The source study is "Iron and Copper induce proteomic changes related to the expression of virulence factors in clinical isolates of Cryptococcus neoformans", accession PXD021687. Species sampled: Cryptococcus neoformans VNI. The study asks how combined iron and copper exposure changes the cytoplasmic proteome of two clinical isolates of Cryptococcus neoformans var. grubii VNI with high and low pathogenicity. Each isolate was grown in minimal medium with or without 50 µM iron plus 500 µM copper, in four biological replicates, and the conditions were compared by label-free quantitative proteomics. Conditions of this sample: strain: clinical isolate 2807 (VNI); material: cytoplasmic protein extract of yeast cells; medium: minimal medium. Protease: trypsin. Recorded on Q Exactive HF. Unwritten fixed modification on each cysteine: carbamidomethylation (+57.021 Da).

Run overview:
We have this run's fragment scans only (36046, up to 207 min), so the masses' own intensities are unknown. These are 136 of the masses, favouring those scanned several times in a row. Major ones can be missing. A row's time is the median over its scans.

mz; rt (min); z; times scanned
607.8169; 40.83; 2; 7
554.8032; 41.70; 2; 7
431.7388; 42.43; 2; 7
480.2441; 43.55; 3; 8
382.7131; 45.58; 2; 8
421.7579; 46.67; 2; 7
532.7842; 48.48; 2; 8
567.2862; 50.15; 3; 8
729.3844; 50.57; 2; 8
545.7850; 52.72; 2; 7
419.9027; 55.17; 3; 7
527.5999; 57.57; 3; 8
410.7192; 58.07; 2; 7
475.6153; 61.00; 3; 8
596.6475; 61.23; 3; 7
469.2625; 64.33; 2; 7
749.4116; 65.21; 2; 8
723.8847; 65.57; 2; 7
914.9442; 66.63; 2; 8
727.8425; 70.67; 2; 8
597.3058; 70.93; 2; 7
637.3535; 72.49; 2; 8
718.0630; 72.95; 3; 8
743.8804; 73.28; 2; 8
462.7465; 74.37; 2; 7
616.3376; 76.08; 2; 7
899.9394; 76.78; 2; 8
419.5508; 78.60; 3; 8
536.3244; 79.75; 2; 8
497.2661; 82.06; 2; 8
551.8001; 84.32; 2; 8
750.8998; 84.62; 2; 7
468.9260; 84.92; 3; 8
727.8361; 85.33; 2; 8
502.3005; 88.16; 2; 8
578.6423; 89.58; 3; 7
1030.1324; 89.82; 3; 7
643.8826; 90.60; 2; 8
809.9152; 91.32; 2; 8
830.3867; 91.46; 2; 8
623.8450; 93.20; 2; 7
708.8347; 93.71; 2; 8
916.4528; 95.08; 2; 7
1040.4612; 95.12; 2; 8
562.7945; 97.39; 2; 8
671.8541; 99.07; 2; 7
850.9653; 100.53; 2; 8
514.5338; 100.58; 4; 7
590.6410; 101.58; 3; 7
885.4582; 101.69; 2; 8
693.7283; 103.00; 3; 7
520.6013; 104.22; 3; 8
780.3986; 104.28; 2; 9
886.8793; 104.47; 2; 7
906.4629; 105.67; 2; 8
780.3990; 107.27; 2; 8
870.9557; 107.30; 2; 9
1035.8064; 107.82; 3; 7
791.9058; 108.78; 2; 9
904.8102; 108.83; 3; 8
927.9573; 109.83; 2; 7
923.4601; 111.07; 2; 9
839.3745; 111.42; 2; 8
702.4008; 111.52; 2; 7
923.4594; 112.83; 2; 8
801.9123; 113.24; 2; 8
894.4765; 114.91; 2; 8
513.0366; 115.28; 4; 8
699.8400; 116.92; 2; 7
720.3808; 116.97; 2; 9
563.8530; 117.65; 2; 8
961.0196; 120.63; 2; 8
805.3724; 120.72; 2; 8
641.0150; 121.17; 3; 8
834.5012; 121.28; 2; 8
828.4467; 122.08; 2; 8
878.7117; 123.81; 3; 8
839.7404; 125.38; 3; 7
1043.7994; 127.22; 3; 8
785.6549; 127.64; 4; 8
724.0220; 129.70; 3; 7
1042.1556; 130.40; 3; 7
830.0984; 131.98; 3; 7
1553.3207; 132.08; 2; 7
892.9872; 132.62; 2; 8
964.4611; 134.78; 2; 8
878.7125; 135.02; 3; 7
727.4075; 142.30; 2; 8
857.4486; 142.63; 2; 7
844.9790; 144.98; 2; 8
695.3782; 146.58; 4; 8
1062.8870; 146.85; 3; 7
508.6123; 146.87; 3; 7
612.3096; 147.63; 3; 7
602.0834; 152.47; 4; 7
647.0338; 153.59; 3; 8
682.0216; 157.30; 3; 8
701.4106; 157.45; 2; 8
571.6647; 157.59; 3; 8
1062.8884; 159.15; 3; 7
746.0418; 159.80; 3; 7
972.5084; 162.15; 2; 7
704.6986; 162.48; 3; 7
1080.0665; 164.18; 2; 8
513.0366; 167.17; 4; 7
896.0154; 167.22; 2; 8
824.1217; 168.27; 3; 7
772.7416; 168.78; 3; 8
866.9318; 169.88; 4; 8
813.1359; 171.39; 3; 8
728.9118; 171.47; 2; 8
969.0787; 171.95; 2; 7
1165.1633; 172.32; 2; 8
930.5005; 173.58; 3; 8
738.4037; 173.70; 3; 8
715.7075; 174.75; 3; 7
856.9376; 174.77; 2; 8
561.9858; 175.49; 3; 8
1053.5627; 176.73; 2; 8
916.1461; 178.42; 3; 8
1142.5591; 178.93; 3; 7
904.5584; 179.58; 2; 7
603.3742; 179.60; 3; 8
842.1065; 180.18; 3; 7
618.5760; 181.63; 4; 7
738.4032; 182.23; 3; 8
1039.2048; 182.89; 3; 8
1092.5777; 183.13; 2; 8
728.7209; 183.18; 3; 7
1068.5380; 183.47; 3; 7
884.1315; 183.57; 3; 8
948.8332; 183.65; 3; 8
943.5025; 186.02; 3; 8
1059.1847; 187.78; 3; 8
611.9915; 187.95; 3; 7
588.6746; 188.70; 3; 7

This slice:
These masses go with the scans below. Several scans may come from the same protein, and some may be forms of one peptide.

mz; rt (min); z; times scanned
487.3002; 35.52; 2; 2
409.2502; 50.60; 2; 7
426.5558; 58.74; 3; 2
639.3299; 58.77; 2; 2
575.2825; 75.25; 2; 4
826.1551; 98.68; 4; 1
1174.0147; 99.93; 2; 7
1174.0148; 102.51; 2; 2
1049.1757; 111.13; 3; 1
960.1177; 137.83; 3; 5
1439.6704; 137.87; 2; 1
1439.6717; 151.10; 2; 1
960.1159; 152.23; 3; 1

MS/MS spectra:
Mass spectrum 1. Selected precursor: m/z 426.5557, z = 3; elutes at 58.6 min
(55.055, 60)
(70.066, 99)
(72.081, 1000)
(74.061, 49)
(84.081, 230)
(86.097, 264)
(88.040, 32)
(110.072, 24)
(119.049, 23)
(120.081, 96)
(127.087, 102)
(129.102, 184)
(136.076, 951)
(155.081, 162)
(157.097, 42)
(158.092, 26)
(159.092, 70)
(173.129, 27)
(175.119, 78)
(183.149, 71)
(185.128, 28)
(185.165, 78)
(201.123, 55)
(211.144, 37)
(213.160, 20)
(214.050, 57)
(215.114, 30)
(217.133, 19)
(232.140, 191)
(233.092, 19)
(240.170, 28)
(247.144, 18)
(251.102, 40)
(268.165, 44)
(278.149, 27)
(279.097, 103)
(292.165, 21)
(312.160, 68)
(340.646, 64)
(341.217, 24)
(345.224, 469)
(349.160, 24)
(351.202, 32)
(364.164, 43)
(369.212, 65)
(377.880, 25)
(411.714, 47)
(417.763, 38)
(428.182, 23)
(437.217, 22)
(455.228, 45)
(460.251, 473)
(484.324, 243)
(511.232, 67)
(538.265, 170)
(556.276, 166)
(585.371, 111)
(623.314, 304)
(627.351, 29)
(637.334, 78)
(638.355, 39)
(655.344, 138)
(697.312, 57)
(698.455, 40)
Marked peaks:
ion	m/z
y1 +R	175.119
y2 +G	232.140
y3 +L	345.224
y4 +D	460.251
y5 +Y	623.314
y5++	312.160
b2 +KY	292.165
b3 +Y	455.228
b4 +T	556.276
b5 +V	655.344
y1-NH3	158.092
y2-NH3	215.114
b3-H2O	437.217
b4-H2O	538.265
b5-H2O	637.334
a5	627.351
int TV-CO	173.129
int TV	201.123
int YD-CO	251.102
int YD	279.097
int YYT	428.182
imm V	72.081
imm T	74.061
imm K-NH3	84.081
imm L/I	86.097
imm D	88.040
imm Y	136.076
Assignment: KYYTVYDLGR
Estimated probability: 0.99

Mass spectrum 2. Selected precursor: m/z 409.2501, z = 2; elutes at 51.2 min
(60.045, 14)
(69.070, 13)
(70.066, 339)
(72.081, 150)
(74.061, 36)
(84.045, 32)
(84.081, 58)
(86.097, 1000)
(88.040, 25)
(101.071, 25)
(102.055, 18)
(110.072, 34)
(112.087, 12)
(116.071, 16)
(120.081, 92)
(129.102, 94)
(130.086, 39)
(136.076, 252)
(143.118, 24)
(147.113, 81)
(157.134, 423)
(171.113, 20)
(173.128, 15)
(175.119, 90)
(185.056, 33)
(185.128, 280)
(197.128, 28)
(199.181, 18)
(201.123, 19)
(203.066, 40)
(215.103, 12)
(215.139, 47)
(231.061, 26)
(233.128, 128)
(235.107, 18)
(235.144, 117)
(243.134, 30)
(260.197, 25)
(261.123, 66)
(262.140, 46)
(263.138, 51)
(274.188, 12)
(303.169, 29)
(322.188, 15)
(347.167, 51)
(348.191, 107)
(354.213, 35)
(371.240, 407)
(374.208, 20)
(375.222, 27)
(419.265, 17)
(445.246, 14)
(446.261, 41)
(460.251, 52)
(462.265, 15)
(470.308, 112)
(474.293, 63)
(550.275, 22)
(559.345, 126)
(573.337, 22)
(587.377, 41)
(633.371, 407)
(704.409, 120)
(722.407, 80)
Marked peaks:
ion	m/z
y1 +R	175.119
y2 +V	274.188
y3 +P	371.240
y4 +V	470.308
y5 +Y	633.371
y6 +A	704.409
b2 +LA	185.128
b3 +Y	348.191
y3-NH3	354.213
a2	157.134
int VP	197.128
int AY	235.107
int YV-CO	235.144
int YV	263.138
imm P	70.066
imm V	72.081
imm L/I	86.097
imm R-NH3	112.087
imm Y	136.076
Assignment: LAYVPVR
Estimated probability: 0.99

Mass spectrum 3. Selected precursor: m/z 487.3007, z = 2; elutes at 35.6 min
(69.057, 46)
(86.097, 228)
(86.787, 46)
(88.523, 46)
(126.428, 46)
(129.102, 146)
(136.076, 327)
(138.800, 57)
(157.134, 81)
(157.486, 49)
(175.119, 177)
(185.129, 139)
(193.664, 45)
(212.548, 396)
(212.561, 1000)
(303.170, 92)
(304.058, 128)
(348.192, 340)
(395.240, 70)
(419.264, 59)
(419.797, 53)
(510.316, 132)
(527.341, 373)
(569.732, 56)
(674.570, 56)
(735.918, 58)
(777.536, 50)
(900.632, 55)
Relative to scan 2, this peptide measures about 156.10 Da heavier. Shared peaks include scan 2's b2, b3 and y1. Shifted by that mass: scan 2's y3 to 527.341 (y4 here).
Marked peaks:
ion	m/z
y1 +R	175.119
y4 +PVR	527.341
y6++ +YV	395.240
b2 +LA	185.129
b3 +Y	348.192
y4-NH3	510.316
a2	157.134
imm L/I	86.097
imm Y	136.076
Assignment: LAYVPVRR
Estimated probability: 0.95

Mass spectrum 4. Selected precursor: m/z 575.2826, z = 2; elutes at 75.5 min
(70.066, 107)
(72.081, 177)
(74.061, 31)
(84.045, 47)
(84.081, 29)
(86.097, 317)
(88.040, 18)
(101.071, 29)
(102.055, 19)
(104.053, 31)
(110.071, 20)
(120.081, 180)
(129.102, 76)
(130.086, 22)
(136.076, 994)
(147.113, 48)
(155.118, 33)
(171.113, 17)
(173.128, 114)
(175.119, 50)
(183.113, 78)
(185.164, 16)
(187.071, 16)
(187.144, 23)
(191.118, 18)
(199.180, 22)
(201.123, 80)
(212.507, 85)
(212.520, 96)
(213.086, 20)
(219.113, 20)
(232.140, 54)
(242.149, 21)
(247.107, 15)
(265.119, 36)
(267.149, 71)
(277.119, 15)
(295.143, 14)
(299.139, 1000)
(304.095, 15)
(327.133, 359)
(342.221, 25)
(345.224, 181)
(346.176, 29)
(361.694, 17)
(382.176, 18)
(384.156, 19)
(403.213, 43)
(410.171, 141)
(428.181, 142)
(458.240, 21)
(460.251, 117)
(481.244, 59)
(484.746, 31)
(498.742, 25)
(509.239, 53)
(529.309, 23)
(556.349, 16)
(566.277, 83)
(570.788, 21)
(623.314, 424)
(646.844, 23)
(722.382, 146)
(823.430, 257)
Relative to scan 1, this peptide measures about 128.09 Da lighter. Shared peaks include scan 1's y1, y2, y3, y4 and y5. Shifted by that mass: scan 1's b3 to 327.133 (b2 here), b4 to 428.181 (b3 here).
Marked peaks:
ion	m/z
y1 +R	175.119
y2 +G	232.140
y3 +L	345.224
y4 +D	460.251
y5 +Y	623.314
y6 +V	722.382
y6++	361.694
y7 +T	823.430
b2 +YY	327.133
b3 +T	428.181
y7-H2O++	403.213
y8-H2O++	484.746
b3-H2O	410.171
b4-H2O	509.239
a2	299.139
prec-H2O++	566.277
int LG	171.113
int TV-CO	173.128
int TV-H2O	183.113
int TV	201.123
int YT-H2O	247.107
int YT	265.119
imm V	72.081
imm T	74.061
imm L/I	86.097
imm D	88.040
imm Y	136.076
Assignment: YYTVYDLGR
Estimated probability: 0.99

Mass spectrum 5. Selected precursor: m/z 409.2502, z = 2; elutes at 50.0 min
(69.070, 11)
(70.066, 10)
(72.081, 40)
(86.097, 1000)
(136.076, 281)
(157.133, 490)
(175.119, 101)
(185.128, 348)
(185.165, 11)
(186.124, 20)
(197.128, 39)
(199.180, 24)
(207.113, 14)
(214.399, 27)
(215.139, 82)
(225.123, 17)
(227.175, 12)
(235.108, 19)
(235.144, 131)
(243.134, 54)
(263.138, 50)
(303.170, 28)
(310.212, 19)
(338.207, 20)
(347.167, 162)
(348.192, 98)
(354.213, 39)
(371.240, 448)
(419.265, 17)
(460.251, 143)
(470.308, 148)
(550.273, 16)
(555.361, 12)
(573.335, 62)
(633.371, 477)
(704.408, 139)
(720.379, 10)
The same precursor as scan 2. Shared peaks include that scan's b2, b3, y1, y3, y4, y5 and y6.
Marked peaks:
ion	m/z
y1 +R	175.119
y3 +PV	371.240
y4 +V	470.308
y5 +Y	633.371
y6 +A	704.408
b2 +LA	185.128
b3 +Y	348.192
y3-NH3	354.213
a2	157.133
int VP	197.128
int AY-CO	207.113
int AY	235.108
int YV-CO	235.144
int YV	263.138
imm P	70.066
imm V	72.081
imm L/I	86.097
imm Y	136.076
Assignment: LAYVPVR
Estimated probability: 0.99

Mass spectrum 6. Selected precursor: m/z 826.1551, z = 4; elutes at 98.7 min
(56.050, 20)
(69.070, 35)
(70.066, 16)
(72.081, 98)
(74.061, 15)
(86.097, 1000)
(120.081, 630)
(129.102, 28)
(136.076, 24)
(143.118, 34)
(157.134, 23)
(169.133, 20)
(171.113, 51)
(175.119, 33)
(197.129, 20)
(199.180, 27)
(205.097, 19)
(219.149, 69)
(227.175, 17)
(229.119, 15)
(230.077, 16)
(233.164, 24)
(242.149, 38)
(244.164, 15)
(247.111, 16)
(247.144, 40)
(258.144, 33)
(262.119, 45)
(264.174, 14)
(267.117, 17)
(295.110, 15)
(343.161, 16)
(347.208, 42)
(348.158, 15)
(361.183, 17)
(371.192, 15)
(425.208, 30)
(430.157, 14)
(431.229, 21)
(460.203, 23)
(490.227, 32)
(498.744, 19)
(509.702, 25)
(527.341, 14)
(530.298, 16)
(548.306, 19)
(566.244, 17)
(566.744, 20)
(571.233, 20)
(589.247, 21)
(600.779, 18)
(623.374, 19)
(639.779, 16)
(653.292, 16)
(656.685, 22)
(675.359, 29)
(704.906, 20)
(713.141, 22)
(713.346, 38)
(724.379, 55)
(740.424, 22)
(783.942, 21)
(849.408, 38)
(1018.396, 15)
Marked peaks:
ion	m/z
y1 +R	175.119
y4 +PVR	527.341
y4++	264.174
y11++	623.374
y12++ +Y	704.906
y13++ +A	740.424
y14++ +S	783.942
y19+++	675.359
y20+++ +F	724.379
b2 +LG	171.113
b3 +S	258.144
b5 +SD	460.203
b6 +E	589.247
b11	1018.396
b6-H2O	571.233
a2	143.118
int VP-CO	169.133
int VP	197.129
int FG	205.097
int ID	229.119
int DGG	230.077
int FGG	262.119
int GGID	343.161
int GEAI	371.192
int AYVP	431.229
imm P	70.066
imm V	72.081
imm L/I	86.097
imm F	120.081
imm Y	136.076
Assignment: LGSSDEDGGEAIFGGIDDSAYSGKLAYVPVRR
Estimated probability: 0.90

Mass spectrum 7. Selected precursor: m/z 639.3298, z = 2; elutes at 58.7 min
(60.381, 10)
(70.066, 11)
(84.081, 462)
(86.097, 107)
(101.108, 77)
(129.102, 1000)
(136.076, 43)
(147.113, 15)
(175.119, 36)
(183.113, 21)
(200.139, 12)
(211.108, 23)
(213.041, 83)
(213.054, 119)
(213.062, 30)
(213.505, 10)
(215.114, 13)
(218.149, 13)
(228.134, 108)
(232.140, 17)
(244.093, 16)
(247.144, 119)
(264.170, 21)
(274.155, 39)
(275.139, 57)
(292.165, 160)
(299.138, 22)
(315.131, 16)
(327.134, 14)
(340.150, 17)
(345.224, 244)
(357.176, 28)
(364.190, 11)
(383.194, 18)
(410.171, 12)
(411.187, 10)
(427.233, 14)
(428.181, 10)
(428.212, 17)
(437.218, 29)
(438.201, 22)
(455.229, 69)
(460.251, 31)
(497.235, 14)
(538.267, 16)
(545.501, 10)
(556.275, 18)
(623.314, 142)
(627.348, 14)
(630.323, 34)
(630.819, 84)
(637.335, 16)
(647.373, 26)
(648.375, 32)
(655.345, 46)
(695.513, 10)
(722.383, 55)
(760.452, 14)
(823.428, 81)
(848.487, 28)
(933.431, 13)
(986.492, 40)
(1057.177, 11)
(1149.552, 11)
The same neutral mass as scan 1, in a different charge state and at about the same time. The peaks in common include scan 1's b3, b4, b5, y1, y2, y3, y4 and y5.
Marked peaks:
ion	m/z
y1 +R	175.119
y2 +G	232.140
y3 +L	345.224
y4 +D	460.251
y5 +Y	623.314
y6 +V	722.383
y7 +T	823.428
y8 +Y	986.492
y9 +Y	1149.552
b2 +KY	292.165
b3 +Y	455.229
b4 +T	556.275
b5 +V	655.345
b7 +YD	933.431
y2-NH3	215.114
b2-H2O	274.155
b2-NH3	275.139
b3-H2O	437.218
b3-NH3	438.201
b4-H2O	538.267
b5-H2O	637.335
a1	101.108
a2	264.170
a3	427.233
a5	627.348
prec-H2O++	630.323
prec-NH3++	630.819
int YYT-H2O	410.171
int YYT	428.181
imm K-NH3	84.081
imm L/I	86.097
imm Y	136.076
Assignment: KYYTVYDLGR
Estimated probability: 0.99
Probable second peptide in the scan: LNEASLSAVTAAK (2+, m/z 637.85): y1 147.113, y2 218.149, b2 228.134, b3 357.176, b4 428.212, y7 647.373, y8 760.452

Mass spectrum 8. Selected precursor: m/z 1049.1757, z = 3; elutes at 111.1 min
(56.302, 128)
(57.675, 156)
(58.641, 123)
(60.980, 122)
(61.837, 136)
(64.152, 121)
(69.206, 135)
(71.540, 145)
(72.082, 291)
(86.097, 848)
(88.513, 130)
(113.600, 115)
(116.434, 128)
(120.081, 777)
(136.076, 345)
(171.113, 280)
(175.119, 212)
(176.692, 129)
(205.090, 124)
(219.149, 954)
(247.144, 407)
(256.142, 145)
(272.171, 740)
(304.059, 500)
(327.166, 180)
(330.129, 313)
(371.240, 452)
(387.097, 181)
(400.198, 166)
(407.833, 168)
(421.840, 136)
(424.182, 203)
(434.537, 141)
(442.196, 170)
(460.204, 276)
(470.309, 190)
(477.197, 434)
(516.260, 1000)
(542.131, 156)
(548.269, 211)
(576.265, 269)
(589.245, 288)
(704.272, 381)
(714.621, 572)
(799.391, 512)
Against scan 6, the neutral mass is about 156.09 Da lighter. Recurring here: that scan's b2, b5, b6 and y1.
Marked peaks:
ion	m/z
y1 +R	175.119
y3 +PV	371.240
y4 +V	470.309
b2 +LG	171.113
b5 +SSD	460.204
b6 +E	589.245
b7 +D	704.272
b4-H2O	327.166
b5-H2O	442.196
imm V	72.082
imm L/I	86.097
imm F	120.081
imm Y	136.076
Assignment: LGSSDEDGGEAIFGGIDDSAYSGKLAYVPVR
Estimated probability: 0.60
Probable second peptide in the scan: FVDDVLM[+15.9949]NGEGMKDIVECDYPWPM[+15.9949]PR (3+, m/z 1049.13): b2 247.144, y2 272.171, b4 477.197, y4 516.260, b5 576.265, y6 799.391

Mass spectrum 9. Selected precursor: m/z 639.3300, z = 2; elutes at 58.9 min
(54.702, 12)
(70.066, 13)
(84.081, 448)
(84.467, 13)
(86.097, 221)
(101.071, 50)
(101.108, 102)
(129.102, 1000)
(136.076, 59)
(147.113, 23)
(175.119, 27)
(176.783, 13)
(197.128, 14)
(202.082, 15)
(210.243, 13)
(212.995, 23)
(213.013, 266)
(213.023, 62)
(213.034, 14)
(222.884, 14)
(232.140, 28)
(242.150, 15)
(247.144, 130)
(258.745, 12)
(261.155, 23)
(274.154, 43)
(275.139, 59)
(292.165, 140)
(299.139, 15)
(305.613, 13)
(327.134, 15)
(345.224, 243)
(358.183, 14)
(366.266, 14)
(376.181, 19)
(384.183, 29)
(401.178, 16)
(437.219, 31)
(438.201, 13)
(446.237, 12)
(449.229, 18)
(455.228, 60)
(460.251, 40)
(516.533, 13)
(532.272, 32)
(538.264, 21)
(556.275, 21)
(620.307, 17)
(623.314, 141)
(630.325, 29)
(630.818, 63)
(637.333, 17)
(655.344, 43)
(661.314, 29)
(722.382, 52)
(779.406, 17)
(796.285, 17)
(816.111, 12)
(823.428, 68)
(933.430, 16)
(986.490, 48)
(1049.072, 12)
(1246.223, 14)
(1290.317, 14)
The same neutral mass as scan 1, at another charge and at about the same time. Recurring here: scan 1's b3, b4, b5, y1, y2, y3, y4 and y5.
Marked peaks:
ion	m/z
y1 +R	175.119
y2 +G	232.140
y3 +L	345.224
y4 +D	460.251
y5 +Y	623.314
y6 +V	722.382
y7 +T	823.428
y8 +Y	986.490
b2 +KY	292.165
b3 +Y	455.228
b4 +T	556.275
b5 +V	655.344
b7 +YD	933.430
b2-H2O	274.154
b2-NH3	275.139
b3-H2O	437.219
b3-NH3	438.201
b4-H2O	538.264
b5-H2O	637.333
a1	101.108
prec-H2O++	630.325
prec-NH3++	630.818
imm K-NH3	84.081
imm L/I	86.097
imm Y	136.076
Assignment: KYYTVYDLGR
Estimated probability: 0.99
Probable second peptide in the scan: NSRPNQSLLQIEGVDNK (3+, m/z 638.00): y1 147.113, b2 202.082, y2 261.155, b3 358.183, y3 376.181, y5 532.272, y6 661.314

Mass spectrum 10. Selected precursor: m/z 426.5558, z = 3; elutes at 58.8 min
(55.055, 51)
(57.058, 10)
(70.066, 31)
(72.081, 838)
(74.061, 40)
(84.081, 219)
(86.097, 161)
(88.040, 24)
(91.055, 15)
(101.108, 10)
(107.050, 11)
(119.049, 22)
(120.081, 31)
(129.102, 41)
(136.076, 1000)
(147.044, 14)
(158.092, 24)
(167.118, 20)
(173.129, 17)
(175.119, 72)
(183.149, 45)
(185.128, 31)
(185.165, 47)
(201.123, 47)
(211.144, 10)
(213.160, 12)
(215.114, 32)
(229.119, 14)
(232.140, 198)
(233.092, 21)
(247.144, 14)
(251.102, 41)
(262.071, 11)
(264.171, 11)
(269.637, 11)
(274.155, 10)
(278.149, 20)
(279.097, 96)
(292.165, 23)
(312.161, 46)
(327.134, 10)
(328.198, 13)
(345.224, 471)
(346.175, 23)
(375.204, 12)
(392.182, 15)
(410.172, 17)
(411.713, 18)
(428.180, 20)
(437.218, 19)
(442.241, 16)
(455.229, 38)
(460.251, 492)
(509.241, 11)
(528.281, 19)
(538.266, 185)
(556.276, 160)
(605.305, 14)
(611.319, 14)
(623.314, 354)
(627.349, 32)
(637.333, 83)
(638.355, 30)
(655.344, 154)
The same neutral mass as scan 9, in a different charge state and at about the same time. Recurring here: that scan's b3, b4, b5, y1, y2, y3, y4 and y5.
Marked peaks:
ion	m/z
y1 +R	175.119
y2 +G	232.140
y3 +L	345.224
y4 +D	460.251
y5 +Y	623.314
y5++	312.161
b2 +KY	292.165
b3 +Y	455.229
b4 +T	556.276
b5 +V	655.344
y1-NH3	158.092
y2-NH3	215.114
y3-NH3	328.198
y4-H2O	442.241
y5-H2O	605.305
b2-H2O	274.155
b3-H2O	437.218
b4-H2O	538.266
b4-H2O++	269.637
b5-H2O	637.333
a1	101.108
a2	264.171
a4	528.281
a5	627.349
int TV-CO	173.129
int TV	201.123
int DL	229.119
int YD-CO	251.102
int YD	279.097
int YY	327.134
int YDL	392.182
int YYT-H2O	410.172
int YYT	428.180
imm V	72.081
imm T	74.061
imm K-NH3	84.081
imm L/I	86.097
imm D	88.040
imm Y	136.076
Assignment: KYYTVYDLGR
Estimated probability: 0.99

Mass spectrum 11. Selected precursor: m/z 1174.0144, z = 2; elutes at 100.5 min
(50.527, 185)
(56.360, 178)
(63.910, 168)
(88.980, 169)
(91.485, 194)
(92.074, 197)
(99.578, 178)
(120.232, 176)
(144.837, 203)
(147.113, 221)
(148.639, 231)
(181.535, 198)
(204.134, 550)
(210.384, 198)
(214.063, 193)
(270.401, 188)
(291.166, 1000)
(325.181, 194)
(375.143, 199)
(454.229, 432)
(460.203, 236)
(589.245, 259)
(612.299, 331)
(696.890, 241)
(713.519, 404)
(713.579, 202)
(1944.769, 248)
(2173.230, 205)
Marked peaks:
ion	m/z
y1 +K	147.113
y2 +G	204.134
y3 +S	291.166
y4 +Y	454.229
y6 +SA	612.299
b5	460.203
b6 +E	589.245
Assignment: LGSSDEDGGEAIFGGIDDSAYSGK
Estimated probability: 0.90

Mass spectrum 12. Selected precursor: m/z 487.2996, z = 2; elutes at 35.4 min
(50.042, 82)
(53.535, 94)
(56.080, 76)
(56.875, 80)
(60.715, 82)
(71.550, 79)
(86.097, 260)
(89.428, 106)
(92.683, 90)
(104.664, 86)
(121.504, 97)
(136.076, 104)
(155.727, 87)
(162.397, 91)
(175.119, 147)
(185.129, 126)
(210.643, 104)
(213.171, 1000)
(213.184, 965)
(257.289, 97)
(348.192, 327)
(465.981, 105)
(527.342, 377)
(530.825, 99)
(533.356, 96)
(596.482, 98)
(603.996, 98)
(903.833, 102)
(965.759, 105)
The same precursor as scan 3 and at about the same time. Recurring here: scan 3's b2, b3, y1 and y4.
Marked peaks:
ion	m/z
y1 +R	175.119
y4 +PVR	527.342
b2 +LA	185.129
b3 +Y	348.192
imm L/I	86.097
imm Y	136.076
Assignment: LAYVPVRR
Estimated probability: 0.98

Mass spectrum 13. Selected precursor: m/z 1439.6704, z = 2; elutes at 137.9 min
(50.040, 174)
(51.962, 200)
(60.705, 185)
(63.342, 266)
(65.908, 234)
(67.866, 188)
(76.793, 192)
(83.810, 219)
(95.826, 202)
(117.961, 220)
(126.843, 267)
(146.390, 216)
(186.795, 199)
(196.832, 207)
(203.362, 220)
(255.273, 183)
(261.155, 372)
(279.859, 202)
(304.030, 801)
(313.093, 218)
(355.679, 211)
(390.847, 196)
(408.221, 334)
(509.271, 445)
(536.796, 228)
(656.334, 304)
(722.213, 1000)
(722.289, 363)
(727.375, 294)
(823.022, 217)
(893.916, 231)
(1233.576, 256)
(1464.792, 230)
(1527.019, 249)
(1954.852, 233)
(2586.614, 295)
Marked peaks:
ion	m/z
y3 +GGK	261.155
y4 +F	408.221
y5 +T	509.271
y6 +F	656.334
y7 +A	727.375
Assignment: SWNGQYTVDCNTVSSLPELAFTFGGK
Estimated probability: 0.60

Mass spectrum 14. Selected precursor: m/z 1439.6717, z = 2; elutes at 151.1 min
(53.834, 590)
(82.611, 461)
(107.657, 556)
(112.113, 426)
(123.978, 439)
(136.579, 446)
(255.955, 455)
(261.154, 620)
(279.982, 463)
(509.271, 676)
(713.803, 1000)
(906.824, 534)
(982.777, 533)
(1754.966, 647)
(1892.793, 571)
Marked peaks:
ion	m/z
y3 +GGK	261.154
y5 +TF	509.271
b17-NH3	1892.793
Assignment: SWNGQYTVDCNTVSSLPELAFTFGGK
Estimated probability: 0.60

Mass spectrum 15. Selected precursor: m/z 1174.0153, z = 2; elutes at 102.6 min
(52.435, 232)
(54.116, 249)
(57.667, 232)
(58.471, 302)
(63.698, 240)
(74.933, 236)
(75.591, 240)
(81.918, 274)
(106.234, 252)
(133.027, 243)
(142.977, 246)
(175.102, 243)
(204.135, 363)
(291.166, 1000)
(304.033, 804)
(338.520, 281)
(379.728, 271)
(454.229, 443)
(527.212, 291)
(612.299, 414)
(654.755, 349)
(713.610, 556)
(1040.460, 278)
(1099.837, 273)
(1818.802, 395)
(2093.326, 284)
The same precursor as scan 11, but 2 min later. The peaks in common include that scan's y2, y3, y4 and y6.
Marked peaks:
ion	m/z
y2 +GK	204.135
y3 +S	291.166
y4 +Y	454.229
y6 +SA	612.299
Assignment: LGSSDEDGGEAIFGGIDDSAYSGK
Estimated probability: 0.60

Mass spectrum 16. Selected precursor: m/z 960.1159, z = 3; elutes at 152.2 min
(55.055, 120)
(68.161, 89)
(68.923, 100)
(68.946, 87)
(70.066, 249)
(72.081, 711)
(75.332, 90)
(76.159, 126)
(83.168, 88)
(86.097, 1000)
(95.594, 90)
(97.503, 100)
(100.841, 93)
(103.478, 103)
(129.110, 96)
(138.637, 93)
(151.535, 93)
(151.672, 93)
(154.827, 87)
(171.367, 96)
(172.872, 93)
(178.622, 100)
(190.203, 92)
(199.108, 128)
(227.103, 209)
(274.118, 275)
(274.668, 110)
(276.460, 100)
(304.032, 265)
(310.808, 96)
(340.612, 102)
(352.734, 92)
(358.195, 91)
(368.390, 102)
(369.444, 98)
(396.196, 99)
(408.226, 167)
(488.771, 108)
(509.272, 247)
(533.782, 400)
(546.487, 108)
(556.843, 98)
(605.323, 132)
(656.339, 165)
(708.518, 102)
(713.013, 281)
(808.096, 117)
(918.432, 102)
Marked peaks:
ion	m/z
y4	408.226
y5 +T	509.272
y6 +F	656.339
y10++	533.782
b2 +SW	274.118
int PE-CO	199.108
int PE	227.103
imm P	70.066
imm V	72.081
imm L/I	86.097
Assignment: SWNGQYTVDCNTVSSLPELAFTFGGK
Estimated probability: 0.60

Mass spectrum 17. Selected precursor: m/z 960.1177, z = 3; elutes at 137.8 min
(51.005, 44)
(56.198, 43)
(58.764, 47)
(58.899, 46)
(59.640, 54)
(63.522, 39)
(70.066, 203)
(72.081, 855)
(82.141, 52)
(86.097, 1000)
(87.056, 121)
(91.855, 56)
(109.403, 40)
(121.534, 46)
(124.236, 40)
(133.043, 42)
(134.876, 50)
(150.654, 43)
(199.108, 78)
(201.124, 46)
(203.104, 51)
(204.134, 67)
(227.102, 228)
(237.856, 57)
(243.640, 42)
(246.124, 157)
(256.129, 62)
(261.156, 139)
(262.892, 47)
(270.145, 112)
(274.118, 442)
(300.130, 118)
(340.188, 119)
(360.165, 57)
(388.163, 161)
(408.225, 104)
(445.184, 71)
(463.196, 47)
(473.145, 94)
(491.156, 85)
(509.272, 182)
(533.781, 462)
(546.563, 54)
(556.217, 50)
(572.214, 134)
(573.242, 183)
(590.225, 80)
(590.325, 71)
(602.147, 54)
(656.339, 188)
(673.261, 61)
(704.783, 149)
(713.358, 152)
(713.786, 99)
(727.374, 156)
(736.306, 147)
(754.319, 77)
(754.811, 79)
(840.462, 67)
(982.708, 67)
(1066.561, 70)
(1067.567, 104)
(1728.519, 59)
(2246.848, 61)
Marked peaks:
ion	m/z
y2 +GK	204.134
y3 +G	261.156
y4 +F	408.225
y5 +T	509.272
y6 +F	656.339
y7 +A	727.374
y8 +L	840.462
y10 +PE	1066.561
y10++	533.781
y11++ +L	590.325
b2 +SW	274.118
b3 +N	388.163
b4 +G	445.184
b5 +Q	573.242
b6 +Y	736.306
b5-NH3	556.217
a2	246.124
a3	360.165
int PE-CO	199.108
int TV	201.124
int PE	227.102
int NGQ	300.130
int LPE	340.188
int NGQY	463.196
int DCNT	491.156
imm P	70.066
imm V	72.081
imm L/I	86.097
imm N	87.056
imm C(cam)	133.043
Assignment: SWNGQYTVDCNTVSSLPELAFTFGGK
Estimated probability: 0.99

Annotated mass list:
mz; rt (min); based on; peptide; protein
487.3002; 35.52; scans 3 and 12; LAYVPVRR; Saccharopepsin (J9VH59)
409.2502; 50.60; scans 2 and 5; LAYVPVR; Saccharopepsin (J9VH59)
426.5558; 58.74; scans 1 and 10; KYYTVYDLGR; Saccharopepsin (J9VH59)
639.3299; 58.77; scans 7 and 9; KYYTVYDLGR; Saccharopepsin (J9VH59)
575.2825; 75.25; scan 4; YYTVYDLGR; Saccharopepsin (J9VH59)
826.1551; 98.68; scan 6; LGSSDEDGGEAIFGGIDDSAYSGKLAYVPVRR; Saccharopepsin (J9VH59)
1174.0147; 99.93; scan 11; LGSSDEDGGEAIFGGIDDSAYSGK; Saccharopepsin (J9VH59)
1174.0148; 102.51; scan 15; LGSSDEDGGEAIFGGIDDSAYSGK (uncertain); Saccharopepsin (J9VH59), if the peptide is right
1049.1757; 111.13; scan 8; LGSSDEDGGEAIFGGIDDSAYSGKLAYVPVR (uncertain); Saccharopepsin (J9VH59), if the peptide is right
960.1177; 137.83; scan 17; SWNGQYTVDCNTVSSLPELAFTFGGK; Saccharopepsin (J9VH59)
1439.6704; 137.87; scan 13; SWNGQYTVDCNTVSSLPELAFTFGGK (uncertain); Saccharopepsin (J9VH59), if the peptide is right
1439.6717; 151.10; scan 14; SWNGQYTVDCNTVSSLPELAFTFGGK (uncertain); Saccharopepsin (J9VH59), if the peptide is right
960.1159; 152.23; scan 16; SWNGQYTVDCNTVSSLPELAFTFGGK (uncertain); Saccharopepsin (J9VH59), if the peptide is right

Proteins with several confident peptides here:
- Scans 1, 2, 3, 4, 5, 6, 7, 9, 10, 11, 12 and 17: 7 peptides of Saccharopepsin (CNAG_00581, J9VH59). These scans cover residues 268-299, 352-377 and 420-429 of its 438 residues. Scans 8, 13, 14, 15 and 16 may belong here too.